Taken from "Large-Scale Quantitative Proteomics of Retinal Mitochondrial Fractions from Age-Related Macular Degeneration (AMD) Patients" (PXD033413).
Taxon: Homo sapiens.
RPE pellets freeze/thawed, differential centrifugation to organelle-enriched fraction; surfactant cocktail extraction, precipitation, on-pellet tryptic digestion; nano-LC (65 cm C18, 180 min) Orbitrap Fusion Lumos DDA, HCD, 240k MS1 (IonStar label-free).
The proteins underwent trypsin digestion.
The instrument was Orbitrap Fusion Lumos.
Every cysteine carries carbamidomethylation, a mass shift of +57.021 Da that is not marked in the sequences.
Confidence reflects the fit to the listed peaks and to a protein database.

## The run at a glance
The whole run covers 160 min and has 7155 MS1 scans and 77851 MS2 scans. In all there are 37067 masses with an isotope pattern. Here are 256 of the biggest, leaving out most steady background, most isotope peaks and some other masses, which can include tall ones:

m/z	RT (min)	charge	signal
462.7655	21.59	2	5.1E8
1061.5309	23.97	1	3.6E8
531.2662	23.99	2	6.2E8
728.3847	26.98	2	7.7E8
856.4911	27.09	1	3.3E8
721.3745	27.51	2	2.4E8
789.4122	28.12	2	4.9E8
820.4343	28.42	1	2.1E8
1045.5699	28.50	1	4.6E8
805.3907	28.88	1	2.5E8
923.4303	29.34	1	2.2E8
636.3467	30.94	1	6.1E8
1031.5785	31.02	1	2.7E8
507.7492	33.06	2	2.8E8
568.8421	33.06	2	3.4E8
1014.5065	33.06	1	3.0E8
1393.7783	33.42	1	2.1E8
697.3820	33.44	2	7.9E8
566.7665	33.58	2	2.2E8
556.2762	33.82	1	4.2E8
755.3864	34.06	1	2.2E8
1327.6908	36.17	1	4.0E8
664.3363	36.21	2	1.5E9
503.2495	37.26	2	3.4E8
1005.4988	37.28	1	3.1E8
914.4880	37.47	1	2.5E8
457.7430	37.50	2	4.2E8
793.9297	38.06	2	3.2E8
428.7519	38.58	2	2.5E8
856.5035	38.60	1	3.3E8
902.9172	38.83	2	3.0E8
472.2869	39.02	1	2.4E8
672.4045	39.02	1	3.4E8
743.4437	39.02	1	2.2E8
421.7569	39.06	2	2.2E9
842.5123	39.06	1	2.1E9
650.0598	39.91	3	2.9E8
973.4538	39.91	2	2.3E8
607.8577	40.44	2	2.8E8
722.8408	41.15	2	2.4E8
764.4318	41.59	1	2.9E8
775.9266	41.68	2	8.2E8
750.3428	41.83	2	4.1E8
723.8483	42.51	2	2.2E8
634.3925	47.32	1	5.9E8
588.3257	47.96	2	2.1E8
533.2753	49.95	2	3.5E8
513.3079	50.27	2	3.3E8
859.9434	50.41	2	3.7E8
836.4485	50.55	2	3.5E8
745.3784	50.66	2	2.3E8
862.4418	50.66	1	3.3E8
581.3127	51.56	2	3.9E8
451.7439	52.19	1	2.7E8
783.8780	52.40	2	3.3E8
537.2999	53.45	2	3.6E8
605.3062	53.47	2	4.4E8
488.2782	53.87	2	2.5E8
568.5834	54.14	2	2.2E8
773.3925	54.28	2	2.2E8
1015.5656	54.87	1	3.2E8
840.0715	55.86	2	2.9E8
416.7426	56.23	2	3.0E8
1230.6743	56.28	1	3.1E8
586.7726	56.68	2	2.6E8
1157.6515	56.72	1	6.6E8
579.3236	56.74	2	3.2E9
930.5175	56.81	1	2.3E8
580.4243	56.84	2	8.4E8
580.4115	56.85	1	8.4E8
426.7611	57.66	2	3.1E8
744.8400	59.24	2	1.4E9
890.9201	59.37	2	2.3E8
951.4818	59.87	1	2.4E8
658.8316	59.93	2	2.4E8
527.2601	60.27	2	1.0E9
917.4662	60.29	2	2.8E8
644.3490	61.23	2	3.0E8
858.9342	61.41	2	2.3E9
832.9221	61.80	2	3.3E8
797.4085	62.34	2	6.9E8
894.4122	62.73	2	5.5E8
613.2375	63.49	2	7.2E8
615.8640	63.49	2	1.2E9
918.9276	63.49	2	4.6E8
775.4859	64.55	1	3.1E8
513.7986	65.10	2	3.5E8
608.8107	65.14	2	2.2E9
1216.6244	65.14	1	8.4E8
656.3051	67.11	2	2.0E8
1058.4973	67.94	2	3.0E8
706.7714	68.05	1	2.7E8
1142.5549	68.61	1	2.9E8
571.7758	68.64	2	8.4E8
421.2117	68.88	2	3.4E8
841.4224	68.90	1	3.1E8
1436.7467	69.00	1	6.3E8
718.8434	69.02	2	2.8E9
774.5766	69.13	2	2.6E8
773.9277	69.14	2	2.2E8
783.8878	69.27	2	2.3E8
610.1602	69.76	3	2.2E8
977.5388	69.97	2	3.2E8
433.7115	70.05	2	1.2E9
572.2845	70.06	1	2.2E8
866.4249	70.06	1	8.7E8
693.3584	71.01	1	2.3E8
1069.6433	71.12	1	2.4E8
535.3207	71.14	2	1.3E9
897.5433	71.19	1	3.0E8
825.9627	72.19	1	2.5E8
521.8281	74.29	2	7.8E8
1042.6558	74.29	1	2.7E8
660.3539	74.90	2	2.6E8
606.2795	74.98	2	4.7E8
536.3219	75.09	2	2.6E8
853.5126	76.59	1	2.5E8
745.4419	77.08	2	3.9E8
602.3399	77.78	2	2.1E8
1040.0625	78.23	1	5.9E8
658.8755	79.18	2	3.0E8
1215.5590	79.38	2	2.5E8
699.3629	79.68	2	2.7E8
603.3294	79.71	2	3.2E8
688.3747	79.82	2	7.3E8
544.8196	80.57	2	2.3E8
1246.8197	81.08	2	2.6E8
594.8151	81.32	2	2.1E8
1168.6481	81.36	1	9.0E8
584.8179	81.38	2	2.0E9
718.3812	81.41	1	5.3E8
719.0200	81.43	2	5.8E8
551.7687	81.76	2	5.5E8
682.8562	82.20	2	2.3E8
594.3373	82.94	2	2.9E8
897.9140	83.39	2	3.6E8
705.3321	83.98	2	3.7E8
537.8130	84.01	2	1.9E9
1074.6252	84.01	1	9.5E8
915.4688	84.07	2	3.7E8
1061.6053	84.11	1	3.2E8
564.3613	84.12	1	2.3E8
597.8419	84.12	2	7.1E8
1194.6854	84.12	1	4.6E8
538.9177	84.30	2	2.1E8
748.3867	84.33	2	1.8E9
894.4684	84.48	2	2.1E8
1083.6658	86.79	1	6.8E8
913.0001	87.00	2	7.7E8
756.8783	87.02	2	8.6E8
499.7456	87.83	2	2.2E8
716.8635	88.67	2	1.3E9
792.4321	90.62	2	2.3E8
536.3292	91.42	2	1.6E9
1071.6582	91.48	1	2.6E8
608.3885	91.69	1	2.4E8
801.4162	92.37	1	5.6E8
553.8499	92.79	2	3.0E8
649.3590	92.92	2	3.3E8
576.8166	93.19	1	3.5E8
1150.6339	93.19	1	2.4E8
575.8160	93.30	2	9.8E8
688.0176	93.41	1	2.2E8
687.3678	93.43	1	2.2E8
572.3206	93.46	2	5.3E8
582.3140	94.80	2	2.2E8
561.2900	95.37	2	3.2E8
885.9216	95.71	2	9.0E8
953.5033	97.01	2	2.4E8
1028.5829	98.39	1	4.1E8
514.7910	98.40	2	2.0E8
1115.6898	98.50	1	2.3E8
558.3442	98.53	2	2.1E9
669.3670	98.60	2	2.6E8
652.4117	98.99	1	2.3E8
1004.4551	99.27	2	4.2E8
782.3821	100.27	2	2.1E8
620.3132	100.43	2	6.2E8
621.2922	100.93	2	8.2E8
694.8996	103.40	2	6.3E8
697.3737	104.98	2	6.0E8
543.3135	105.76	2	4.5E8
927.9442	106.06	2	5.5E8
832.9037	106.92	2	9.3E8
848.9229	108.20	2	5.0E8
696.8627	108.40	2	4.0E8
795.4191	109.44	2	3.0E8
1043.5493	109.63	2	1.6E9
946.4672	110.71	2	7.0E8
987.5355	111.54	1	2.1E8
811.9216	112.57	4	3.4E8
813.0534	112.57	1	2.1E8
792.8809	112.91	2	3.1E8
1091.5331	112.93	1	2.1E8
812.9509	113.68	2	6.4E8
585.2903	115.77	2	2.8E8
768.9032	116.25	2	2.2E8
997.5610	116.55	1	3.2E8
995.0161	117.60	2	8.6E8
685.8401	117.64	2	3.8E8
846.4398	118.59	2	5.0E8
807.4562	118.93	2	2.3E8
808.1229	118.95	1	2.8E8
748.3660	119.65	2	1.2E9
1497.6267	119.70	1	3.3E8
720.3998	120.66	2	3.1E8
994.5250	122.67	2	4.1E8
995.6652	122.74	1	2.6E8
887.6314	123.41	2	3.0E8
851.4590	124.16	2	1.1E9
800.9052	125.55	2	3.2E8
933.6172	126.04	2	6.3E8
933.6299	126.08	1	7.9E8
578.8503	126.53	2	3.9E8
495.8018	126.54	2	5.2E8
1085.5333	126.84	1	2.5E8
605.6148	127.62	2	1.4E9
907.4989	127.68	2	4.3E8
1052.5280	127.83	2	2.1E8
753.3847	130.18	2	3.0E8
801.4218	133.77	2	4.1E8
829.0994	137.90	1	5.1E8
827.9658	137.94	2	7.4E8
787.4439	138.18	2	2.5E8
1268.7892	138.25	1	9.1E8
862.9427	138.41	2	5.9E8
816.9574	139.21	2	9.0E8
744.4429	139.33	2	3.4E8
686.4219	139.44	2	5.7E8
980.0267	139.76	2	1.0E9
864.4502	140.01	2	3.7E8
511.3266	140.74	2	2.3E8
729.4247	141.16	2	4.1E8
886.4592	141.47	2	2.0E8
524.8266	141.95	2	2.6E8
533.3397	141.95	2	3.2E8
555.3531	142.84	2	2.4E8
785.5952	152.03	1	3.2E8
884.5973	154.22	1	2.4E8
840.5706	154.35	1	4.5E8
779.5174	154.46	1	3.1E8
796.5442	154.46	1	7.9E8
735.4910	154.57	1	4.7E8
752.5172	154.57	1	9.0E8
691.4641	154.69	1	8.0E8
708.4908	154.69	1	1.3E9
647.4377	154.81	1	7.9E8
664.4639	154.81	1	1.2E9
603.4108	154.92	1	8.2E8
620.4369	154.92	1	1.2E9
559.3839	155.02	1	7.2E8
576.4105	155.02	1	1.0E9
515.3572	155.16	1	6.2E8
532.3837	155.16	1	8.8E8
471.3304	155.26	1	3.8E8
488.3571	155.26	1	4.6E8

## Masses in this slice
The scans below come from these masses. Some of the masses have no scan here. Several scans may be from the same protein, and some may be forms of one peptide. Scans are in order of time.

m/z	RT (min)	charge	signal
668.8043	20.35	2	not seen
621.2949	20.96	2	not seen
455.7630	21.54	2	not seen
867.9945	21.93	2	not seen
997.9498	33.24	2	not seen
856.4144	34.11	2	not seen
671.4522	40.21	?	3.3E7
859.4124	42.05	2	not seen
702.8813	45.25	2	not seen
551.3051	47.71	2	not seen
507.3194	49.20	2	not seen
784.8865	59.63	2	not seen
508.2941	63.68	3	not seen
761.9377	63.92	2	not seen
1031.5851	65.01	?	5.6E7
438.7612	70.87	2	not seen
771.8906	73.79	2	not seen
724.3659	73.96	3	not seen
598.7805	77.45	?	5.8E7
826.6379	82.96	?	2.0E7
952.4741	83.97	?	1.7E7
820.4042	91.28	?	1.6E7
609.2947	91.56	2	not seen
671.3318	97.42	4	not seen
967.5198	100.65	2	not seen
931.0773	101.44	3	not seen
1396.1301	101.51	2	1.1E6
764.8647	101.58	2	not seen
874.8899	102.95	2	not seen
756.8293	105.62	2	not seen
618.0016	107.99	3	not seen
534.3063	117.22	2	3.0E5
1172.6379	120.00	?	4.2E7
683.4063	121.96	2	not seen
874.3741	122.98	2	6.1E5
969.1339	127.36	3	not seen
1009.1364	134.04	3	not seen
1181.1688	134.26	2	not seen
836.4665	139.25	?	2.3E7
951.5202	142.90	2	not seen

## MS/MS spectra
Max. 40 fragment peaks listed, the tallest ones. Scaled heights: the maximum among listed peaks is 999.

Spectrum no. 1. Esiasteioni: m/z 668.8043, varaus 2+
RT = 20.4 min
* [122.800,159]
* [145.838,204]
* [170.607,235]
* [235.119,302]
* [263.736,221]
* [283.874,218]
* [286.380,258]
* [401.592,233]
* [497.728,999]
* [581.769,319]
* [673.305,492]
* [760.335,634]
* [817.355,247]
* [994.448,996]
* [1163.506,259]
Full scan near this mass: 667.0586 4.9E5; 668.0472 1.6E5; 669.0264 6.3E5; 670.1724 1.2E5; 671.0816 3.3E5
Candidates:
#1 SSPAPHSGPCPSR (prob. 90%)
Explained peaks: [(235.119, "int PH"), (497.728, "y9(2+)"), (581.769, "y11(2+)"), (673.305, "y6"), (760.335, "y7"), (994.448, "y9")]

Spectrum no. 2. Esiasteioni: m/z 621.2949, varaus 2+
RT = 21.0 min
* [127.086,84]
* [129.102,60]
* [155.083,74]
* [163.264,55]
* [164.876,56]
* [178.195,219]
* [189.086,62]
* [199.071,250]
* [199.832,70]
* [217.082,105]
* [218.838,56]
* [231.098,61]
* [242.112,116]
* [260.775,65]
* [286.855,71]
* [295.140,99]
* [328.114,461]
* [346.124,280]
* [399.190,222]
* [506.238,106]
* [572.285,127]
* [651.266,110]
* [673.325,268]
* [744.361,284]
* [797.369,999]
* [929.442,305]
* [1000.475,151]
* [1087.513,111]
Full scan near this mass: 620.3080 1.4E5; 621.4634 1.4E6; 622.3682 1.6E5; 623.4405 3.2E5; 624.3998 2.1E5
Candidates:
#1 GPSAGQATGPGEGR (prob. 90%)
Explained peaks: [(127.086, "a2"), (155.083, "b2"), (242.112, "b3"), (295.140, "b4-H2O"), (572.285, "y6"), (673.325, "y7"), (744.361, "y8"), (929.442, "y10"), (1000.475, "y11"), (1087.513, "y12")]

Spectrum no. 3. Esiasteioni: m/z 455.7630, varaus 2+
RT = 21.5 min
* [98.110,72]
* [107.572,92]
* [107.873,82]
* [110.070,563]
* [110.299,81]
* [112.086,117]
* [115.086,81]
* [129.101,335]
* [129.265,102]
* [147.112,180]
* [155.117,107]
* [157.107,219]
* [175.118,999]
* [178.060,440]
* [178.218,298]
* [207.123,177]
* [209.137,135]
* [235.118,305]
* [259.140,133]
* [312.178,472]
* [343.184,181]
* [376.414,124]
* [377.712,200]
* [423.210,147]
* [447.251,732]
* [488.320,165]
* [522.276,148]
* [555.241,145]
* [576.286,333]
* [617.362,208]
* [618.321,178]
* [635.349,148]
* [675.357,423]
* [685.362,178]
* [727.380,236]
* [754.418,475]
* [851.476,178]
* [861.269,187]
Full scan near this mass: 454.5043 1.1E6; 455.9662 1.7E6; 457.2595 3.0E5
Candidates:
#1 RHEVLTR (prob. 99%)
Explained peaks: [(110.070, "imm H"), (112.086, "imm R-NH3"), (157.107, "y1-H2O"), (175.118, "y1"), (259.140, "y2-NH3"), (377.712, "y6(2+)"), (423.210, "b3"), (447.251, "parent-NH3(2+)"), (488.320, "y4"), (522.276, "b4"), (617.362, "y5"), (754.418, "y6")]

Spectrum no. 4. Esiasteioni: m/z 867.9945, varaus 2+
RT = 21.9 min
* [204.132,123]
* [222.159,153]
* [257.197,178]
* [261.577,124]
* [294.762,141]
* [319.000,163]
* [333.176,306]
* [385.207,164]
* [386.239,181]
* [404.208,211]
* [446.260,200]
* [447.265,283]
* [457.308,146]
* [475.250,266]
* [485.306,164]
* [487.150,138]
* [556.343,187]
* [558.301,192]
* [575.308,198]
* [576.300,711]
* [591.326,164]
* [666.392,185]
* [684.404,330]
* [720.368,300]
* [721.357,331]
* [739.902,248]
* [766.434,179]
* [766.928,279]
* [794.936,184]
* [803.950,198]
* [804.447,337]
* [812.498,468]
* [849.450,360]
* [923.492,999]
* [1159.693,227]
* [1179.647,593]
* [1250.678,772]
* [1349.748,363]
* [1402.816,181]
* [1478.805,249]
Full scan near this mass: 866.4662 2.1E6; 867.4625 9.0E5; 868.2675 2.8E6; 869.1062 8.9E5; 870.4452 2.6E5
Candidates:
#1 KKEVAGAKPHITAAEGK (prob. 99%)
Explained peaks: [(204.132, "y2"), (257.197, "b2"), (333.176, "y3"), (386.239, "b3"), (404.208, "y4"), (475.250, "y5"), (485.306, "b4"), (556.343, "b5"), (576.300, "y6"), (591.326, "int PHITAA"), (666.392, "b13(2+)"), (684.404, "b7"), (739.902, "y15(2+)"), (766.434, "b15(2+)"), (794.936, "b16(2+)"), (803.950, "y16(2+)"), (804.447, "y16(2+) isotope"), (812.498, "b8"), (923.492, "y9"), (1159.693, "b11"), (1179.647, "y12"), (1250.678, "y13"), (1349.748, "y14"), (1402.816, "b14"), (1478.805, "y15")]

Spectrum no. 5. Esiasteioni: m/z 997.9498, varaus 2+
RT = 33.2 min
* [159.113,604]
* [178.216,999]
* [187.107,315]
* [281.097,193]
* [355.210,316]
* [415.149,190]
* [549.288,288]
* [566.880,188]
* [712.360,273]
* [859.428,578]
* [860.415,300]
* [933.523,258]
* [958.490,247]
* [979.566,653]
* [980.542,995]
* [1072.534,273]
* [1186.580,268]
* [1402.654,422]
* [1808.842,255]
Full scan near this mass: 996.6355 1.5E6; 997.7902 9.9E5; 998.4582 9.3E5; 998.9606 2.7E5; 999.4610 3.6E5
Candidates:
#1 SVADGYSENNVFYGHHAK (prob. 99%)
Explained peaks: [(159.113, "a2"), (187.107, "b2"), (355.210, "y3"), (549.288, "y5"), (712.360, "y6"), (859.428, "y7"), (958.490, "y8"), (1072.534, "y9"), (1186.580, "y10"), (1402.654, "y12")]

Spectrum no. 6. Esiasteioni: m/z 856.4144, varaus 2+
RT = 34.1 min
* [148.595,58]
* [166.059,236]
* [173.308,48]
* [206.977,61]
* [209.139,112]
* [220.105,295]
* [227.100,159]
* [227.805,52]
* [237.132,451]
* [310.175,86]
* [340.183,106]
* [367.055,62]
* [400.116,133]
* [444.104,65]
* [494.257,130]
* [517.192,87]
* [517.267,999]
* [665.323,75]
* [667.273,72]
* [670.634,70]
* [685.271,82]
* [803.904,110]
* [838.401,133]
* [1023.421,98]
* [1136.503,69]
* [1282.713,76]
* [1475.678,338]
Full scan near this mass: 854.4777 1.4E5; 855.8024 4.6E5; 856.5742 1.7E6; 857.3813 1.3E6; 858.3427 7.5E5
Candidates:
#1 VHPEIINEN[+0.9840]GNPSYK (prob. 80%)
#2 VHPEIIN[+0.9840]ENGNPSYK (prob. 10%)
The site of the modification is ambiguous.
Explained peaks for the leading candidate: [(209.139, "a2"), (237.132, "b2"), (310.175, "y2"), (340.183, "int PEI"), (494.257, "y4"), (665.323, "y6"), (1023.421, "y9"), (1136.503, "y10"), (1475.678, "y13")]

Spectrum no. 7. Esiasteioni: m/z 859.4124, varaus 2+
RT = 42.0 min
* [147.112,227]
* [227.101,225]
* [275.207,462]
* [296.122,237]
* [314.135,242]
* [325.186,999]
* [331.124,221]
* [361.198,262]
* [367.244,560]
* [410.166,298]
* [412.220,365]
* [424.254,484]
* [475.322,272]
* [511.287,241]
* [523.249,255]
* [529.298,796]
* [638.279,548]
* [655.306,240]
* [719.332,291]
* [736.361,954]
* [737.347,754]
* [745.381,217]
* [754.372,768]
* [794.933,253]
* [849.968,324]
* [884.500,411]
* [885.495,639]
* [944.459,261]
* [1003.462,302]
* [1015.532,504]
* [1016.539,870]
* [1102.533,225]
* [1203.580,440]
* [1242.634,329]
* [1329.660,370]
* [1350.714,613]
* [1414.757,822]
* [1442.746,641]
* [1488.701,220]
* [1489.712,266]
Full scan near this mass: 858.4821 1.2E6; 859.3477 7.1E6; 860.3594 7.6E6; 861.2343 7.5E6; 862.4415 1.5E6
Candidates:
#1 TQGEVTVEEGSLSPER (prob. 90%)
Explained peaks: [(745.381, "y7"), (1003.462, "y9"), (1102.533, "y10"), (1203.580, "y11"), (1488.701, "y14"), (1489.712, "y14 isotope")]
Further peaks fit a co-eluting peptide: LPRPPPPEMPESLKK, 2+, precursor 858.48. Ions: y1 147.112, y2 275.207, b3 367.244, y4 475.322, b8 884.500, b9 1015.532

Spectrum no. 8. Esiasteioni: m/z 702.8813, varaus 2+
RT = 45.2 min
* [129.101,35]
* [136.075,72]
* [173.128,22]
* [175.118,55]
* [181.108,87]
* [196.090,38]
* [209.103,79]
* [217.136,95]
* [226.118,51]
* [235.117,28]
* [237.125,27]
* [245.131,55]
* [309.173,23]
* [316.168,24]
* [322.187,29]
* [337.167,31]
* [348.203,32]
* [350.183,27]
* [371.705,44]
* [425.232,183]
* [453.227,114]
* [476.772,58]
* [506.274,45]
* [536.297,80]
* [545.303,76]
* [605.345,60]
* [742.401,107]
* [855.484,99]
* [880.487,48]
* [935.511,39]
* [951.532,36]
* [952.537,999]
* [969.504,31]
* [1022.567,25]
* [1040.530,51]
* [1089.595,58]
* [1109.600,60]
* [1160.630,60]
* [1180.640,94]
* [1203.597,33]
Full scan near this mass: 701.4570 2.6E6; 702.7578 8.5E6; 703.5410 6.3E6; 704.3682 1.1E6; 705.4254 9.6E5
Candidates:
#1 MLAHPLHVISMR (prob. 99%)
Explained peaks: [(175.118, "y1"), (181.108, "int AH-CO"), (209.103, "int AH"), (217.136, "a2"), (235.117, "int HP"), (245.131, "b2"), (316.168, "b3"), (322.187, "int LAH"), (348.203, "int HPL"), (371.705, "y6(2+)"), (425.232, "a4"), (453.227, "b4"), (476.772, "y8(2+)"), (506.274, "y4"), (536.297, "y9-H2O(2+)"), (545.303, "y9(2+)"), (605.345, "y5"), (742.401, "y6"), (855.484, "y7"), (935.511, "y8-NH3"), (952.537, "y8"), (1089.595, "y9"), (1160.630, "y10")]

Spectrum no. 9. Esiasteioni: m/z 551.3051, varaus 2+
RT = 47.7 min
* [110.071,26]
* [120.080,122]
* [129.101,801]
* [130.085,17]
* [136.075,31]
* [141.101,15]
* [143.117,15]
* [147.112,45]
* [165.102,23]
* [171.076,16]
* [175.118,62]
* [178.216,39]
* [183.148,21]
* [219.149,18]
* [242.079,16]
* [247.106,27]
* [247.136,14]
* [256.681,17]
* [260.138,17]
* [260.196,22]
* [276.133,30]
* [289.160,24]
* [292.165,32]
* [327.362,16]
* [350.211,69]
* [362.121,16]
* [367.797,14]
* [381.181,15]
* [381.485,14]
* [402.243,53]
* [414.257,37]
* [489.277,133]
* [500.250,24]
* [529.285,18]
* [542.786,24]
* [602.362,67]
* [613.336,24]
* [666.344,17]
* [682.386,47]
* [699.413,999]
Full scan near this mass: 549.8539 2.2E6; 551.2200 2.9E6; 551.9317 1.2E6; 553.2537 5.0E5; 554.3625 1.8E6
Candidates:
#1 [-17.0265]-QYKPLSLNR (prob. 99%)
Explained peaks: [(136.075, "imm Y"), (175.118, "y1"), (247.106, "a2"), (289.160, "y2"), (292.165, "int YK"), (350.211, "y6(2+)"), (402.243, "y3"), (414.257, "y7(2+)"), (489.277, "y4"), (500.250, "b4"), (542.786, "parent-NH3(2+)"), (602.362, "y5"), (613.336, "b5"), (682.386, "y6-NH3"), (699.413, "y6")]

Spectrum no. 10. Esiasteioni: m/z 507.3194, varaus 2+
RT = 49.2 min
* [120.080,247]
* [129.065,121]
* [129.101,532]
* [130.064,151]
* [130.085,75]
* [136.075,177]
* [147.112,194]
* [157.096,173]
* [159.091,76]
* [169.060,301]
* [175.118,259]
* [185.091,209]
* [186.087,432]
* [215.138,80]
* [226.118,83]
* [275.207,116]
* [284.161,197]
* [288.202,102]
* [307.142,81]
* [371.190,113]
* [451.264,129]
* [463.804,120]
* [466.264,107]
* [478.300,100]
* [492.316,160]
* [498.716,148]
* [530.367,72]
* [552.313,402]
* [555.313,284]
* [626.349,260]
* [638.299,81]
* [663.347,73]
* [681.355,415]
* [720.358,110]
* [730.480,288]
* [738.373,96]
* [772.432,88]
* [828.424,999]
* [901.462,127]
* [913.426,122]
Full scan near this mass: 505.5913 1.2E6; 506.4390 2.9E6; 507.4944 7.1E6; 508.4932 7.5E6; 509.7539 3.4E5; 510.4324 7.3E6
Candidates:
#1 QELALALKK (prob. 70%)
Explained peaks: [(129.101, "y1-H2O"), (130.085, "y1-NH3"), (147.112, "y1"), (275.207, "y2"), (371.190, "b3"), (555.313, "b5"), (626.349, "b6")]

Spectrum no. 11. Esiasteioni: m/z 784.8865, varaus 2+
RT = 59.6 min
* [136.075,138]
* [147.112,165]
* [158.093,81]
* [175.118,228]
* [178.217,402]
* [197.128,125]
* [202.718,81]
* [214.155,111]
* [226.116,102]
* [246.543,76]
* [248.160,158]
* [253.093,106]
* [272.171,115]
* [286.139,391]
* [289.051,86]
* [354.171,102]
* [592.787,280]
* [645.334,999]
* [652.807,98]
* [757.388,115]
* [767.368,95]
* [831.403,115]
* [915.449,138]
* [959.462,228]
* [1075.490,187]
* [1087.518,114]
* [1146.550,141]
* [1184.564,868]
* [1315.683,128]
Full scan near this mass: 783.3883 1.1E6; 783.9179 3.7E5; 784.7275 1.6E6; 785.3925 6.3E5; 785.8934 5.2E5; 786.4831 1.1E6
Candidates:
#1 ADVVPQQADPEFPR (prob. 99%)
Explained peaks: [(158.093, "y1-NH3"), (175.118, "y1"), (197.128, "int VP"), (226.116, "int PQ"), (272.171, "y2"), (286.139, "b3"), (592.787, "y10(2+)"), (645.334, "y5"), (831.403, "y7"), (959.462, "y8"), (1087.518, "y9"), (1184.564, "y10")]

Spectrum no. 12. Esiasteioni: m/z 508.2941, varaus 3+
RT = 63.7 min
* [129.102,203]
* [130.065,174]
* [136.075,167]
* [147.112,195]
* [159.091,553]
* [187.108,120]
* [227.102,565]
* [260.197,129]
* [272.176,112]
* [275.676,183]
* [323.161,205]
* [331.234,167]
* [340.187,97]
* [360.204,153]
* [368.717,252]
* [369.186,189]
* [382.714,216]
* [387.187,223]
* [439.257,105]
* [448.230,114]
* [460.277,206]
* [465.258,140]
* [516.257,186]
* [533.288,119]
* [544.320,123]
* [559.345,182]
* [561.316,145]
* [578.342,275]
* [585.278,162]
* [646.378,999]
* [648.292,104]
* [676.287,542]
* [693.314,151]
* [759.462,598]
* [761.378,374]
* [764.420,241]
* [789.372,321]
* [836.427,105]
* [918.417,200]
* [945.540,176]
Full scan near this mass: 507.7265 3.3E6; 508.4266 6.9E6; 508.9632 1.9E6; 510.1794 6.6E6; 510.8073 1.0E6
Candidates:
#1 KAHQLWLSVEALK (prob. 99%)
Explained peaks: [(129.102, "y1-H2O"), (147.112, "y1"), (159.091, "imm W"), (187.108, "int SV"), (260.197, "y2"), (331.234, "y3"), (382.714, "b6(2+)"), (387.187, "int SVEA"), (439.257, "b7(2+)"), (448.230, "b4-NH3"), (460.277, "y4"), (465.258, "b4"), (559.345, "y5"), (561.316, "b5-NH3"), (578.342, "b5"), (646.378, "y6"), (759.462, "y7"), (764.420, "b6"), (945.540, "y8")]

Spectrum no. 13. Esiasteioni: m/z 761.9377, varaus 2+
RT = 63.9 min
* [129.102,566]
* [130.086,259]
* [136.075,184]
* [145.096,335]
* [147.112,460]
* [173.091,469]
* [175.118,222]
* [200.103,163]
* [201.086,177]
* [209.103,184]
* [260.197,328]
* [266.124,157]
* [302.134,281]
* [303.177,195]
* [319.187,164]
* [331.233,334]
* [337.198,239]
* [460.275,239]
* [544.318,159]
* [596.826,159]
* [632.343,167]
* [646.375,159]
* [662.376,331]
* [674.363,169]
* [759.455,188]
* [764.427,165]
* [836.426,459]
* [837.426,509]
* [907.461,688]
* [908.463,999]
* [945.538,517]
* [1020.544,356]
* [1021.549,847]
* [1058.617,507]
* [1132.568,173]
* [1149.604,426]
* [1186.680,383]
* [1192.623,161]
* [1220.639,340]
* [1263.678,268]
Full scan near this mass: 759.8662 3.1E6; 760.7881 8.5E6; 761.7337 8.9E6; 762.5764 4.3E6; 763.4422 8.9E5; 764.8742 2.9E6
The same neutral mass as scan 12, at another charge and at about the same time. Shared peaks include scan 12's b6, y1, y2, y3, y4, y6, y7 and y8.
Candidates:
#1 KAHQLWLSVEALK (prob. 99%)
Explained peaks: [(129.102, "y1-H2O"), (130.086, "y1-NH3"), (147.112, "y1"), (260.197, "y2"), (319.187, "b3-H2O"), (331.233, "y3"), (337.198, "b3"), (460.275, "y4"), (596.826, "b10(2+)"), (632.343, "b11(2+)"), (646.375, "y6"), (662.376, "y11(2+)"), (759.455, "y7"), (764.427, "b6"), (945.538, "y8"), (1058.617, "y9"), (1186.680, "y10"), (1263.678, "b11")]
Further peaks fit a co-eluting peptide: TAEAQLAYELQGAR, 2+, precursor 760.89. Ions: b2 173.091, y1 175.118, b3 302.134, y3 303.177, y5 544.318, y7 836.426, y8 907.461, y9 1020.544

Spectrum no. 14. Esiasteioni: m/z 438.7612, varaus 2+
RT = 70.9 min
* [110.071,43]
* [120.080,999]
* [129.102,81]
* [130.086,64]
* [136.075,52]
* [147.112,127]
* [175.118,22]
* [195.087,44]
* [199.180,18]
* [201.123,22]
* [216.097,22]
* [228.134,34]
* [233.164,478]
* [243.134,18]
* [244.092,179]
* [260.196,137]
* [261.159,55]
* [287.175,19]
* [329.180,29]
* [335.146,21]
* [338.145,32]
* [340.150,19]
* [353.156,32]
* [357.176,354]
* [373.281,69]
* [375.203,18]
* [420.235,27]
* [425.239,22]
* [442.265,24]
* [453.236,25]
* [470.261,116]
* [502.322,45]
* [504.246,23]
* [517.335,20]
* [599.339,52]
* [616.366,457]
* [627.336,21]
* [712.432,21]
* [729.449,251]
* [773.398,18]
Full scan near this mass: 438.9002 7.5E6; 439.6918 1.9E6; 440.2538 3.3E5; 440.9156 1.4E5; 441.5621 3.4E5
Candidates:
#1 FLNELIK (prob. 95%)
#2 FLNELLK (prob. 5%)
These differ only by I and L, which have the same mass.
Explained peaks for the leading candidate: [(120.080, "imm F"), (129.102, "y1-H2O"), (130.086, "y1-NH3"), (147.112, "y1"), (216.097, "int NE-CO"), (228.134, "int LN"), (233.164, "a2"), (243.134, "int EL"), (244.092, "int NE"), (260.196, "y2"), (261.159, "b2"), (357.176, "int LNE"), (373.281, "y3"), (375.203, "b3"), (470.261, "int LNEL"), (502.322, "y4"), (504.246, "b4"), (599.339, "y5-NH3"), (616.366, "y5"), (729.449, "y6")]

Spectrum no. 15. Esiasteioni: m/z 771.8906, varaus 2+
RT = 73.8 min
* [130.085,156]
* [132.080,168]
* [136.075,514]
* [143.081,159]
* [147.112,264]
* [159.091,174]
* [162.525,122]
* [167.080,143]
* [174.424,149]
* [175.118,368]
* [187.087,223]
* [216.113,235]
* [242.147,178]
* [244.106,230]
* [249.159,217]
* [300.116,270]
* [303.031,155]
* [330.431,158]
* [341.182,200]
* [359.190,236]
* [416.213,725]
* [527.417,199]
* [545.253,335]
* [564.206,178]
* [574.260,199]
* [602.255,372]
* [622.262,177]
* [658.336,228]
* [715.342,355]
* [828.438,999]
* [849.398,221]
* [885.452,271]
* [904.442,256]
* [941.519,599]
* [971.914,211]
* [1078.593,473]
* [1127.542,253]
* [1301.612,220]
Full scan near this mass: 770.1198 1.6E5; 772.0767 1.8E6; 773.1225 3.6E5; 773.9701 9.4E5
Candidates:
#1 TSEFHLGLIEGPDK (prob. 99%)
Explained peaks: [(130.085, "y1-NH3"), (147.112, "y1"), (300.116, "b3-H2O"), (341.182, "y3-H2O"), (359.190, "y3"), (416.213, "y4"), (545.253, "y5"), (574.260, "a5"), (602.255, "b5"), (658.336, "y6"), (715.342, "b6"), (828.438, "y8"), (885.452, "b8"), (941.519, "y9"), (1078.593, "y10")]

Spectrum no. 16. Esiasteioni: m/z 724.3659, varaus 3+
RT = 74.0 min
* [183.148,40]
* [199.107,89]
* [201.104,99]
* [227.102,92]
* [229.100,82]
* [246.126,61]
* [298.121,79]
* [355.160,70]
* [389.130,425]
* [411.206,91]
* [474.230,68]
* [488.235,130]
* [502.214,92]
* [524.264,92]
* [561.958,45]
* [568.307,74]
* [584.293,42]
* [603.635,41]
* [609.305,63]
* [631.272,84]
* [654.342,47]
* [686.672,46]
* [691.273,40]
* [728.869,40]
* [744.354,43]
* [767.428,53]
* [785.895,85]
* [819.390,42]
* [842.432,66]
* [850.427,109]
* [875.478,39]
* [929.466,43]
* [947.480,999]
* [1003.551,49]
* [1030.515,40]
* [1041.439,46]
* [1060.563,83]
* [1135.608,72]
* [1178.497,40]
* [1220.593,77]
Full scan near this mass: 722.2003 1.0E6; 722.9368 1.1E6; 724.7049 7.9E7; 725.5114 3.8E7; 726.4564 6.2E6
Candidates:
#1 IPEQSVLLLHACAHNPTGVD (prob. 90%)
Explained peaks: [(183.148, "a2"), (488.235, "y5"), (654.342, "b6"), (686.672, "y19(3+)"), (767.428, "b7"), (842.432, "b15(2+)"), (1041.439, "y10"), (1178.497, "y11")]

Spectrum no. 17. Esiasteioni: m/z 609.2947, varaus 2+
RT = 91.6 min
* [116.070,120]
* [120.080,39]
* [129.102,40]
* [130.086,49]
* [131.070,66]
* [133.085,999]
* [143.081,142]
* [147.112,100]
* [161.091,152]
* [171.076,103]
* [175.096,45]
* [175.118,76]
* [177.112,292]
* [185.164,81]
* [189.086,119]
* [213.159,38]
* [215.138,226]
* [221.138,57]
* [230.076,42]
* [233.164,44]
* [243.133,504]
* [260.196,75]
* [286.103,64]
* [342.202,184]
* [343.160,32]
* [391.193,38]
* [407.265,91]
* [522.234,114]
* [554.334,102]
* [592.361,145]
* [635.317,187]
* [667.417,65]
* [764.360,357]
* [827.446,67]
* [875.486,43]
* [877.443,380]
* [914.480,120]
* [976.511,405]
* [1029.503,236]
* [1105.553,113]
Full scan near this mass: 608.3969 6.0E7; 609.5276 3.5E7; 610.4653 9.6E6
Candidates:
#1 STDSCLFFIK (prob. 99%)
Explained peaks: [(120.080, "imm F"), (129.102, "y1-H2O"), (130.086, "y1-NH3"), (147.112, "y1"), (161.091, "a2"), (171.076, "b2-H2O"), (189.086, "b2"), (260.196, "y2"), (286.103, "b3-H2O"), (407.265, "y3"), (554.334, "y4"), (667.417, "y5"), (827.446, "y6"), (914.480, "y7"), (1029.503, "y8")]
Further peaks fit a co-eluting peptide: IEVIEIMTDR, 2+, precursor 609.82. Ions: y1 175.118, b2 243.133, b3 342.202, y3 391.193, y4 522.234, y5 635.317, y6 764.360, y7 877.443, y8 976.511, y9 1105.553

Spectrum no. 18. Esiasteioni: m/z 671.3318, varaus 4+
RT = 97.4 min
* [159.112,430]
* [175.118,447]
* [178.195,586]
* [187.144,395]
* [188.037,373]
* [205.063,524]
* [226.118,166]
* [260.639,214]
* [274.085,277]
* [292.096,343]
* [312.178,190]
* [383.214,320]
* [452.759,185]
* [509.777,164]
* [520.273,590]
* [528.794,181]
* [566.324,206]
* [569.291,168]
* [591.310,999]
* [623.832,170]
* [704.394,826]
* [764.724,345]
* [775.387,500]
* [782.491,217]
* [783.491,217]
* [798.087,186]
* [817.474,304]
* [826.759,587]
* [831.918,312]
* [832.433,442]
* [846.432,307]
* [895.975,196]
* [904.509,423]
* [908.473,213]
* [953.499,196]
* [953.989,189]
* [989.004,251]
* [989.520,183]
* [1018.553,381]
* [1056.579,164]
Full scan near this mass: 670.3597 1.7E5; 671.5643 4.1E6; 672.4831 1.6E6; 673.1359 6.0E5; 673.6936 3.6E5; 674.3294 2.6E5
Candidates:
#1 GM[+15.9949]SVSDLADKLSTDDLNSLIAHAHR (prob. 99%)
Explained peaks: [(175.118, "y1"), (205.063, "b2"), (260.639, "y4(2+)"), (274.085, "b3-H2O"), (292.096, "b3"), (312.178, "y2"), (383.214, "y3"), (452.759, "y8(2+)"), (509.777, "y9(2+)"), (520.273, "y4"), (566.324, "y10(2+)"), (591.310, "y5"), (623.832, "y11(2+)"), (704.394, "y6"), (764.724, "y21(3+)"), (775.387, "y14(2+)"), (817.474, "y7"), (826.759, "y23(3+)"), (831.918, "y15(2+)"), (895.975, "y16(2+)"), (904.509, "y8"), (953.499, "y17(2+)"), (989.004, "y18(2+)"), (1018.553, "y9")]

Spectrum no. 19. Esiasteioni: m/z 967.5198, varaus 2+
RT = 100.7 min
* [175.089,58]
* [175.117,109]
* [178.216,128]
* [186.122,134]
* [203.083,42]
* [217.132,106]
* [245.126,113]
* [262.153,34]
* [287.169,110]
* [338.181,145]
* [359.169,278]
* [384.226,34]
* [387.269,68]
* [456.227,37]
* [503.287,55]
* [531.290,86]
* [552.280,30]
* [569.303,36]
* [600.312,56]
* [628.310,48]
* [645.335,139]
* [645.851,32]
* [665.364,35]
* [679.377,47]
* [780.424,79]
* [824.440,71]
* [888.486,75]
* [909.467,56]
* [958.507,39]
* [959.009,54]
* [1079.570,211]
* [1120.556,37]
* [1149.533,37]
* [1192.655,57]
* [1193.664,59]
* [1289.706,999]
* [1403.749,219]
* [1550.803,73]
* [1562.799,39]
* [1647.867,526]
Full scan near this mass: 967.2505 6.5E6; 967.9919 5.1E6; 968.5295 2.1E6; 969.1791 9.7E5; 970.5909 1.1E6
Candidates:
#1 TGKPFNPLLGETYELVR (prob. 99%)
Explained peaks: [(175.117, "y1"), (186.122, "int GK"), (217.132, "int PF-CO"), (245.126, "int PF"), (287.169, "b3"), (359.169, "int PFN"), (384.226, "b4"), (387.269, "y3"), (456.227, "int PFNP"), (531.290, "b5"), (569.303, "b11-NH3(2+)"), (628.310, "b6-NH3"), (645.335, "b6"), (679.377, "y5"), (780.424, "y6"), (824.440, "y14(2+)"), (888.486, "y15(2+)"), (909.467, "y7"), (958.507, "parent-H2O(2+)"), (959.009, "parent-NH3(2+)"), (1079.570, "y9"), (1192.655, "y10"), (1193.664, "y10 isotope"), (1289.706, "y11"), (1403.749, "y12"), (1550.803, "y13"), (1647.867, "y14")]

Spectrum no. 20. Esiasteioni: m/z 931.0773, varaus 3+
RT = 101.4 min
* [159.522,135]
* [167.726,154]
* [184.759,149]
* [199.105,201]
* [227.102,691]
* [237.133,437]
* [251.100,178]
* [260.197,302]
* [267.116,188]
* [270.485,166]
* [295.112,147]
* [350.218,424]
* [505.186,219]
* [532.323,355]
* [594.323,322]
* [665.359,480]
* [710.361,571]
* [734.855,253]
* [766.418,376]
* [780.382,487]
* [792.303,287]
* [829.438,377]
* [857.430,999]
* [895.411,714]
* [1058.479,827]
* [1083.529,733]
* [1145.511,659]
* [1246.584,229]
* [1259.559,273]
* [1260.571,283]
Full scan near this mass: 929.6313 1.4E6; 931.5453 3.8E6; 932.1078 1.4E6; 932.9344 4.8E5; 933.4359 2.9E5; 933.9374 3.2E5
Candidates:
#1 VHLSICFPEYDGNNSYDDAGNYIK (prob. 99%)
Explained peaks: [(227.102, "int PE"), (237.133, "b2"), (251.100, "int SY"), (260.197, "y2"), (350.218, "b3"), (532.323, "b5-H2O"), (594.323, "y5"), (665.359, "y6"), (710.361, "b6"), (780.382, "y7"), (829.438, "a7"), (857.430, "b7"), (895.411, "y8"), (1058.479, "y9"), (1083.529, "b9"), (1145.511, "y10"), (1246.584, "b10"), (1259.559, "y11"), (1260.571, "y11 isotope")]

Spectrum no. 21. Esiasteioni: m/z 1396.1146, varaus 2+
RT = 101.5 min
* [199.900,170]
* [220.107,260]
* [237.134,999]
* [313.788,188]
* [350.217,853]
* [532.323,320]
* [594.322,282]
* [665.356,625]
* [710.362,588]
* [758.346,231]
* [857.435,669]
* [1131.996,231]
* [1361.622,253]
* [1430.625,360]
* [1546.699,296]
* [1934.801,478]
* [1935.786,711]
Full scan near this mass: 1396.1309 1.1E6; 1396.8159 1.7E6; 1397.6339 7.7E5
The same neutral mass as scan 20, at another charge and at about the same time. Shared peaks include scan 20's b2, b3, b6, b7, y5 and y6.
Candidates:
#1 VHLSICFPEYDGNNSYDDAGNYIK (prob. 90%)
Explained peaks: [(237.134, "b2"), (350.217, "b3"), (532.323, "b5-H2O"), (594.322, "y5"), (665.356, "y6"), (710.362, "b6"), (857.435, "b7"), (1361.622, "b11"), (1430.625, "y13"), (1934.801, "y17")]

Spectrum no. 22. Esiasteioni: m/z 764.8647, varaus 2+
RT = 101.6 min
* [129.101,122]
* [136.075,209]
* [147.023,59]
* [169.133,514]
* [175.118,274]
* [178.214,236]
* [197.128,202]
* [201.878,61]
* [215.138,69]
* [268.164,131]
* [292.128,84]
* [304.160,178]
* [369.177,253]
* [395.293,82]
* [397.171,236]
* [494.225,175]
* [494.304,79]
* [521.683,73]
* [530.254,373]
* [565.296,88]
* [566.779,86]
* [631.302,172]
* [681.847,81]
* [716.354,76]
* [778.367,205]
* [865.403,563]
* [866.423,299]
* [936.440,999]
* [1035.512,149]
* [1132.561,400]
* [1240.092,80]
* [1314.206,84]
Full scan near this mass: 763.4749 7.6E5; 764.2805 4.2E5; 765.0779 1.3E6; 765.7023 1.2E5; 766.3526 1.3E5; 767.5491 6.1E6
Candidates:
#1 [-17.0265]-QGDLPVASFTPEER (prob. 99%)
Explained peaks: [(169.133, "int PV-CO"), (175.118, "y1"), (197.128, "int PV"), (268.164, "int PVA"), (304.160, "y2"), (369.177, "a4"), (397.171, "b4"), (494.225, "b5"), (530.254, "y4"), (566.779, "y10(2+)"), (631.302, "y5"), (778.367, "y6"), (865.403, "y7"), (936.440, "y8"), (1035.512, "y9"), (1132.561, "y10")]

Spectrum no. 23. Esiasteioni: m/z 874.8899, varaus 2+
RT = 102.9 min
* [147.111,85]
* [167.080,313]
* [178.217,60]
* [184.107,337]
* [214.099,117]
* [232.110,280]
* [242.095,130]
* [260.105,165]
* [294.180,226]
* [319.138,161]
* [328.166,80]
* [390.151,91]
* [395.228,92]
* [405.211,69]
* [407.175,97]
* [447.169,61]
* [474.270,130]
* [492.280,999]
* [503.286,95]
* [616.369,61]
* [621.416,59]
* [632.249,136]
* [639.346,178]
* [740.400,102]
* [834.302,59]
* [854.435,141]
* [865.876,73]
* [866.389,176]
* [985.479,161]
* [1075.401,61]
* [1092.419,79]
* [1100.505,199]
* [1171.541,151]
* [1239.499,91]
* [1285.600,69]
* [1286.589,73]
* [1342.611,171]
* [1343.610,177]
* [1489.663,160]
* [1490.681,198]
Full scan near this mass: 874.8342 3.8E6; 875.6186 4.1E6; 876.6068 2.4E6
Candidates:
#1 QMFGNADMNTFPTFK (prob. 99%)
Explained peaks: [(147.111, "y1"), (232.110, "a2"), (242.095, "b2-H2O"), (260.105, "b2"), (294.180, "y2"), (319.138, "int FGN"), (390.151, "b3-NH3"), (395.228, "y3"), (407.175, "b3"), (447.169, "b4-NH3"), (474.270, "y4-H2O"), (492.280, "y4"), (632.249, "b6-NH3"), (639.346, "y5"), (740.400, "y6"), (854.435, "y7"), (865.876, "parent-H2O(2+)"), (866.389, "parent-NH3(2+)"), (985.479, "y8"), (1092.419, "b10-H2O"), (1100.505, "y9"), (1171.541, "y10"), (1239.499, "b11-H2O"), (1285.600, "y11"), (1342.611, "y12"), (1343.610, "y12 isotope"), (1489.663, "y13")]

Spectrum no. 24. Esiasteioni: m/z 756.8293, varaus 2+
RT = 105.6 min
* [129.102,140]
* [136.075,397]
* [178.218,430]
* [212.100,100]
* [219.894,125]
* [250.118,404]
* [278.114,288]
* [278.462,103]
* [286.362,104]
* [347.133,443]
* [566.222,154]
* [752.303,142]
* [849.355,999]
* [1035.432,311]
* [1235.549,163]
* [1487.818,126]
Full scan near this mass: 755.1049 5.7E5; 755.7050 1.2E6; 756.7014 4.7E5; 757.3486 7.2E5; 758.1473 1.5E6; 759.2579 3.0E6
Candidates:
#1 NYSLWPWGSCDK (prob. 90%)
Explained peaks: [(129.102, "y1-H2O"), (136.075, "imm Y"), (250.118, "a2"), (278.114, "b2"), (347.133, "b3-H2O"), (566.222, "y5"), (752.303, "y6"), (849.355, "y7"), (1035.432, "y8"), (1235.549, "y10")]

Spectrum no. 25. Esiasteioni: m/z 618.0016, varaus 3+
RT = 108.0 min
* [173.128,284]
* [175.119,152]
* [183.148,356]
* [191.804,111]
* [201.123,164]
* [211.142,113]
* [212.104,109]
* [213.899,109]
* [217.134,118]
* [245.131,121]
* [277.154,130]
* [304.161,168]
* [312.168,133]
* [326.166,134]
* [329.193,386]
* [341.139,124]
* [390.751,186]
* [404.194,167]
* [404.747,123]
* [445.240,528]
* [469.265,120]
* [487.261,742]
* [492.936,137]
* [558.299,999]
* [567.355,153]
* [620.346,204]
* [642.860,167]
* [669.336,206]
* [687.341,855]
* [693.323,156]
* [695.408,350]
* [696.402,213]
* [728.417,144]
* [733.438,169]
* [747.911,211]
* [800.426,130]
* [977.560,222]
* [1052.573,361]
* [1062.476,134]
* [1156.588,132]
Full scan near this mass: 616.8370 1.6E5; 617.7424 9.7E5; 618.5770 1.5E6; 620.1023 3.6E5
Candidates:
#1 [-17.0265]-QFVPIKVEQIEAGTPGR (prob. 99%)
Explained peaks: [(175.119, "y1"), (183.148, "int PI-CO"), (211.142, "int PI"), (312.168, "y3-NH3"), (329.193, "y3"), (487.261, "y5"), (558.299, "y6"), (669.336, "y7-H2O"), (687.341, "y7"), (695.408, "int PIKVEQ"), (696.402, "b6"), (747.911, "y14(2+)"), (800.426, "y8"), (1052.573, "b9"), (1156.588, "y11")]

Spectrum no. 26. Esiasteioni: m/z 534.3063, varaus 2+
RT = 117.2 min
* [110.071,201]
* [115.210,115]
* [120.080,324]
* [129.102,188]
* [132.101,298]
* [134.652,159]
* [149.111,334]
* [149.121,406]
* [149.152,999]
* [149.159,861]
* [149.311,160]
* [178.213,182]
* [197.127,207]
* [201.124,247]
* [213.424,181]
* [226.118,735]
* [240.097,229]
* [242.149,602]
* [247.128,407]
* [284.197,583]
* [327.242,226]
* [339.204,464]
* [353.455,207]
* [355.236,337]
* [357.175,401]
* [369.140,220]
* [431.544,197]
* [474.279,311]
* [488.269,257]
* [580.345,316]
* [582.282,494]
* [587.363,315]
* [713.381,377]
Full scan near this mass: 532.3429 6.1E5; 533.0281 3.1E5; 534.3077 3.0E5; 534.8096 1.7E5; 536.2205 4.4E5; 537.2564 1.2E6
Candidates:
#1 LGIAPQIQDL (prob. 85%)
#2 LGLAPQIQDL (prob. 10%)
These differ only by I and L, which have the same mass.
Explained peaks for the leading candidate: [(132.101, "y1"), (242.149, "int GIA"), (247.128, "y2"), (284.197, "b3"), (339.204, "int PQI"), (355.236, "b4"), (357.175, "y3-H2O"), (488.269, "y4"), (580.345, "b6"), (713.381, "y6")]

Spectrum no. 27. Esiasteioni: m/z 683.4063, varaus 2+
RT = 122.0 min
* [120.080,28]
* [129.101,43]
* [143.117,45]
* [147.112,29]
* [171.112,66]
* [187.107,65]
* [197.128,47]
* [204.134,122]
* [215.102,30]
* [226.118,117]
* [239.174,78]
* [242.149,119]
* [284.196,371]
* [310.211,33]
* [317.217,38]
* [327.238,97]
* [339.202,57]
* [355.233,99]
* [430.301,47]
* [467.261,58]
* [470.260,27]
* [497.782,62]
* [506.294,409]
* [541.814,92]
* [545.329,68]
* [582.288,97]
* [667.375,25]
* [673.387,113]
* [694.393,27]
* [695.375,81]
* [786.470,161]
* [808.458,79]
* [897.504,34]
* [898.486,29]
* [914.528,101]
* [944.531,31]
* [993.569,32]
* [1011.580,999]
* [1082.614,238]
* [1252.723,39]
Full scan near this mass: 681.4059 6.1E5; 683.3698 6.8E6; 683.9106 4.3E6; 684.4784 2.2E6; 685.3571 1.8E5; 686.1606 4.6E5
Relative to scan 26, this peptide measures about 298.20 Da heavier. Recurring here: that scan's b3 and b4. Shifted by that mass: that scan's y1 to 430.301 (y4 here), y2 to 545.329 (y5 here), y4 to 786.470 (y7 here), y6 to 1011.580 (y9 here).
Candidates:
#1 LGIAPQIQDLLGK (prob. 99%)
Explained peaks: [(129.101, "y1-H2O"), (143.117, "a2"), (147.112, "y1"), (171.112, "b2"), (187.107, "y2-NH3"), (204.134, "y2"), (226.118, "int PQ"), (242.149, "int QI"), (284.196, "b3"), (317.217, "y3"), (327.238, "a4"), (339.202, "int PQI"), (355.233, "b4"), (430.301, "y4"), (467.261, "int PQIQ"), (470.260, "int IQDL"), (497.782, "y9-NH3(2+)"), (506.294, "y9(2+)"), (541.814, "y10(2+)"), (545.329, "y5"), (582.288, "int PQIQD"), (673.387, "y6"), (695.375, "int PQIQDL"), (786.470, "y7"), (897.504, "y8-NH3"), (914.528, "y8"), (993.569, "y9-H2O"), (1011.580, "y9"), (1082.614, "y10"), (1252.723, "y12")]

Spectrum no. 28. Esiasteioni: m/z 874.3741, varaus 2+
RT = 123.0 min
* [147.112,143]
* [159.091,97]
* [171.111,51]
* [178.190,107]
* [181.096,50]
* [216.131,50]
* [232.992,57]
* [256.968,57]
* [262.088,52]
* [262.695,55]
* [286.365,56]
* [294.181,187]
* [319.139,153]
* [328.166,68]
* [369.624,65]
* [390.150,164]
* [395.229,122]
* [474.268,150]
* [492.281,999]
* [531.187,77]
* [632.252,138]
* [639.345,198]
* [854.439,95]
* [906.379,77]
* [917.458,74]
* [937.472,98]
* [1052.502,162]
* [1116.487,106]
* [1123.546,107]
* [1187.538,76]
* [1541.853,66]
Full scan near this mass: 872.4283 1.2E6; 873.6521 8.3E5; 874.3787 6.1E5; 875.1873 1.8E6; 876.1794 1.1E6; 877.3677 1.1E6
Compared with scan 23, this peptide measures about 1.03 Da lighter. Recurring here: that scan's y1, y2, y3, y4, y5 and y7.
Candidates:
#1 [-17.0265]-QMFGNADM[+15.9949]NTFPTFK (prob. 99%)
Explained peaks: [(147.112, "y1"), (262.088, "int M[+15.9949]N"), (294.181, "y2"), (319.139, "int FGN"), (390.150, "b3"), (395.229, "y3"), (474.268, "y4-H2O"), (492.281, "y4"), (632.252, "b6"), (639.345, "y5"), (854.439, "y7"), (937.472, "y8-CH4SO"), (1052.502, "y9-CH4SO"), (1116.487, "y9"), (1123.546, "y10-CH4SO"), (1187.538, "y10")]

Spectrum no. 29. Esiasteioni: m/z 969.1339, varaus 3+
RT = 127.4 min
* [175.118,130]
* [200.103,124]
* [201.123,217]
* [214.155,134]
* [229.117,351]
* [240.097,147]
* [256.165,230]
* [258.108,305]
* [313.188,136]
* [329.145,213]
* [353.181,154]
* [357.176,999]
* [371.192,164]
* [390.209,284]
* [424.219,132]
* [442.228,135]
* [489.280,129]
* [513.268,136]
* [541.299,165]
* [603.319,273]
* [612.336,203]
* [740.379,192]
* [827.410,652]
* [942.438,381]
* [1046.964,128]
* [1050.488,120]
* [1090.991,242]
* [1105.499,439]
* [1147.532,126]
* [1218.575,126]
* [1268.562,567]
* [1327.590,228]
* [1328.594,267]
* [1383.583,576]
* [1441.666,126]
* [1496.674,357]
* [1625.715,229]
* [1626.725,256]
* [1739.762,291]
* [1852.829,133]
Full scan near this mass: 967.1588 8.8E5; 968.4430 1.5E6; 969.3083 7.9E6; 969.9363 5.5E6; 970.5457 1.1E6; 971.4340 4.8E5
Candidates:
#1 VEQIAAIAQELNELDYYDSHNVNTR (prob. 99%)
Explained peaks: [(175.118, "y1"), (200.103, "int AQ"), (201.123, "a2"), (229.117, "b2"), (240.097, "int EQ-H2O"), (256.165, "int IAA"), (258.108, "int EQ"), (313.188, "int QIA"), (329.145, "int AQE"), (353.181, "int EQI-H2O"), (357.176, "b3"), (371.192, "int EQI"), (390.209, "y3"), (442.228, "int EQIA"), (489.280, "y4"), (541.299, "b5"), (603.319, "y5"), (612.336, "b6"), (740.379, "y6"), (827.410, "y7"), (942.438, "y8"), (1046.964, "y17-NH3(2+)"), (1090.991, "y18(2+)"), (1105.499, "y9"), (1147.532, "y19(2+)"), (1218.575, "y21(2+)"), (1268.562, "y10"), (1383.583, "y11"), (1496.674, "y12"), (1625.715, "y13"), (1626.725, "y13 isotope"), (1739.762, "y14"), (1852.829, "y15")]

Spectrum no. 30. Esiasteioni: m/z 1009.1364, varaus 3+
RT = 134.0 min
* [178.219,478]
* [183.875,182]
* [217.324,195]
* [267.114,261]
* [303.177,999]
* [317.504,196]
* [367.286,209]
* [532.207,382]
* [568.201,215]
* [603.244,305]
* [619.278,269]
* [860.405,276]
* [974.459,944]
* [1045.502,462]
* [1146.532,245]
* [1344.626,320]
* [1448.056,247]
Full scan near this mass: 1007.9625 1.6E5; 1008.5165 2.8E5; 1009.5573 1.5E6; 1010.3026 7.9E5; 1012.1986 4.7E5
Candidates:
#1 YMNPAIVAPDGFDIIDM[+15.9949]TAGGQINSDQR (prob. 30%)
#2 YM[+15.9949]NPAIVAPDGFDIIDMTAGGQINSDQR (prob. 30%)
The site of the modification is ambiguous.
Explained peaks for the leading candidate: [(267.114, "a2"), (303.177, "y2"), (619.278, "y5"), (860.405, "y7"), (974.459, "y9"), (1045.502, "y10"), (1146.532, "y11")]

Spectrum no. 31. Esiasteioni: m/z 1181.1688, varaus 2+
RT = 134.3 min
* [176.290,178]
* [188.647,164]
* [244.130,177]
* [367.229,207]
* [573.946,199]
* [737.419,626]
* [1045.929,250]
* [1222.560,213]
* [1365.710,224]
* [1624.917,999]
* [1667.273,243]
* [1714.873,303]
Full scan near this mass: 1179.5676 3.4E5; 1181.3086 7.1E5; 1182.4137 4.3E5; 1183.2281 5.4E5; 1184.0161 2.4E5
Candidates:
#1 [-17.0265]-QAIVDKVPSVSSSALVSSLHLLK (prob. 60%)
Explained peaks: [(244.130, "int DK"), (737.419, "b7"), (1624.917, "y16")]

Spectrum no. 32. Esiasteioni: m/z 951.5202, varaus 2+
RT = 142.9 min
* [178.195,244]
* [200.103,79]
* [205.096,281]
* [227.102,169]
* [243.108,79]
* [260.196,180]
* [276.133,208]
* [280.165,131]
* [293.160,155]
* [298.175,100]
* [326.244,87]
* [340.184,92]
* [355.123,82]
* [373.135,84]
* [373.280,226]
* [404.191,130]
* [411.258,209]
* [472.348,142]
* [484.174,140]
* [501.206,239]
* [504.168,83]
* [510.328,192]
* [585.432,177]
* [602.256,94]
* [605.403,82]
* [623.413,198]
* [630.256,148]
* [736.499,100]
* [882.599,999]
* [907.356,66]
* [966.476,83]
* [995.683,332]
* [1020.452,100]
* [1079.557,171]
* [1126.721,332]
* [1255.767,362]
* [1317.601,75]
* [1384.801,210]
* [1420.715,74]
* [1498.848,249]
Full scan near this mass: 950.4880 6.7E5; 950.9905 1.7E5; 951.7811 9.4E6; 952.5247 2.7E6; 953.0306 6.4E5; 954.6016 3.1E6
Candidates:
#1 FGAQNEEMLPSILVLLK (prob. 99%)
Explained peaks: [(200.103, "int AQ"), (205.096, "b2"), (243.108, "int QN"), (260.196, "y2"), (276.133, "b3"), (280.165, "int LPS-H2O"), (298.175, "int LPS"), (326.244, "int ILV"), (355.123, "int NEE-H2O"), (373.135, "int NEE"), (373.280, "y3"), (404.191, "b4"), (411.258, "int LPSI"), (472.348, "y4"), (501.206, "b5-NH3"), (510.328, "int PSILV"), (585.432, "y5"), (623.413, "int PSILVL"), (630.256, "b6-NH3"), (882.599, "y8"), (907.356, "b8"), (995.683, "y9"), (1126.721, "y10"), (1255.767, "y11"), (1317.601, "b12"), (1384.801, "y12"), (1498.848, "y13")]

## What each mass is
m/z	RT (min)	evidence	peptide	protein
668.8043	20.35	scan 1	SSPAPHSGPCPSR	PRR5
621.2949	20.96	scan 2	GPSAGQATGPGEGR	PTDSS2
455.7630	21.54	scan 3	RHEVLTR	RABL3
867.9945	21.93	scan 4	KKEVAGAKPHITAAEGK	IMMT
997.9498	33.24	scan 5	SVADGYSENNVFYGHHAK	WDR1
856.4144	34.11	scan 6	VHPEIINEN[+0.9840]GNPSYK (site uncertain)	TXNDC12
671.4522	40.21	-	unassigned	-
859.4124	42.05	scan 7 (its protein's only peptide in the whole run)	TQGEVTVEEGSLSPER	FYB2 (rests on one peptide)
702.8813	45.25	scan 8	MLAHPLHVISMR	MTCH1
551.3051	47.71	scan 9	[-17.0265]-QYKPLSLNR	MRPL15
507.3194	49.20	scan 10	QELALALKK (uncertain)	TMEM120A, if the peptide is right
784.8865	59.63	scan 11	ADVVPQQADPEFPR	CAMSAP1
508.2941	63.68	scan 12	KAHQLWLSVEALK	IMMT
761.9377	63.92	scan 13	KAHQLWLSVEALK	IMMT
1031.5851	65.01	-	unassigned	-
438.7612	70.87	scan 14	FLNELIK	GGA2 (or a close relative)
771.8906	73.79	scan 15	TSEFHLGLIEGPDK	MAP4
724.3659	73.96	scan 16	IPEQSVLLLHACAHNPTGVD	GOT2
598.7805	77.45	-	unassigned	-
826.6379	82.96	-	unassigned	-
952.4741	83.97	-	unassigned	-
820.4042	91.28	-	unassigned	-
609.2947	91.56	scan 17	STDSCLFFIK	OSBPL1A
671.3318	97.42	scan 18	GM[+15.9949]SVSDLADKLSTDDLNSLIAHAHR	IMMT
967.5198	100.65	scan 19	TGKPFNPLLGETYELVR	OSBPL1A
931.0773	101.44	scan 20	VHLSICFPEYDGNNSYDDAGNYIK	GNAT2
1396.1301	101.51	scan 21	VHLSICFPEYDGNNSYDDAGNYIK	GNAT2
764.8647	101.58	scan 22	[-17.0265]-QGDLPVASFTPEER	EPM2AIP1
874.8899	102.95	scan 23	QMFGNADMNTFPTFK	ATP5PF
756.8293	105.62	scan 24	NYSLWPWGSCDK	TMEM260
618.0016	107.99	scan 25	[-17.0265]-QFVPIKVEQIEAGTPGR	TXNRD1
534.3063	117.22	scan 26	LGIAPQIQDL	IQGAP2 (or a close relative)
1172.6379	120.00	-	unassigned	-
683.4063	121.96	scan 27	LGIAPQIQDLLGK	IQGAP2
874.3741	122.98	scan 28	[-17.0265]-QMFGNADM[+15.9949]NTFPTFK	ATP5PF
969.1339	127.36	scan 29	VEQIAAIAQELNELDYYDSHNVNTR	ACTN4
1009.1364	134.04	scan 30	YMNPAIVAPDGFDIIDM[+15.9949]TAGGQINSDQR (only a guess)	IQGAP2, if the peptide is right
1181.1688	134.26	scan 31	[-17.0265]-QAIVDKVPSVSSSALVSSLHLLK (uncertain)	COPG1, if the peptide is right
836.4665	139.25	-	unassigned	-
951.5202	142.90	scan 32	FGAQNEEMLPSILVLLK	COPG1

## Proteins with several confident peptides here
- Scans 4, 12, 13 and 18: 3 peptides of MICOS complex subunit MIC60 (IMMT, Q16891). These scans cover residues 314-330, 386-410 and 565-577 of its 758 residues.
- Scans 17 and 19: 2 peptides of Oxysterol-binding protein-related protein 1 (OSBPL1A, Q9BXW6). These scans cover residues 293-302 and 621-637 of its 950 residues.
- Scans 26 and 27: 2 peptides of Ras GTPase-activating-like protein IQGAP2 (IQGAP2, Q13576). These scans cover residues 159-171 of its 1575 residues. 1 of the peptides could also come from a close relative. Scan 30 may belong here too.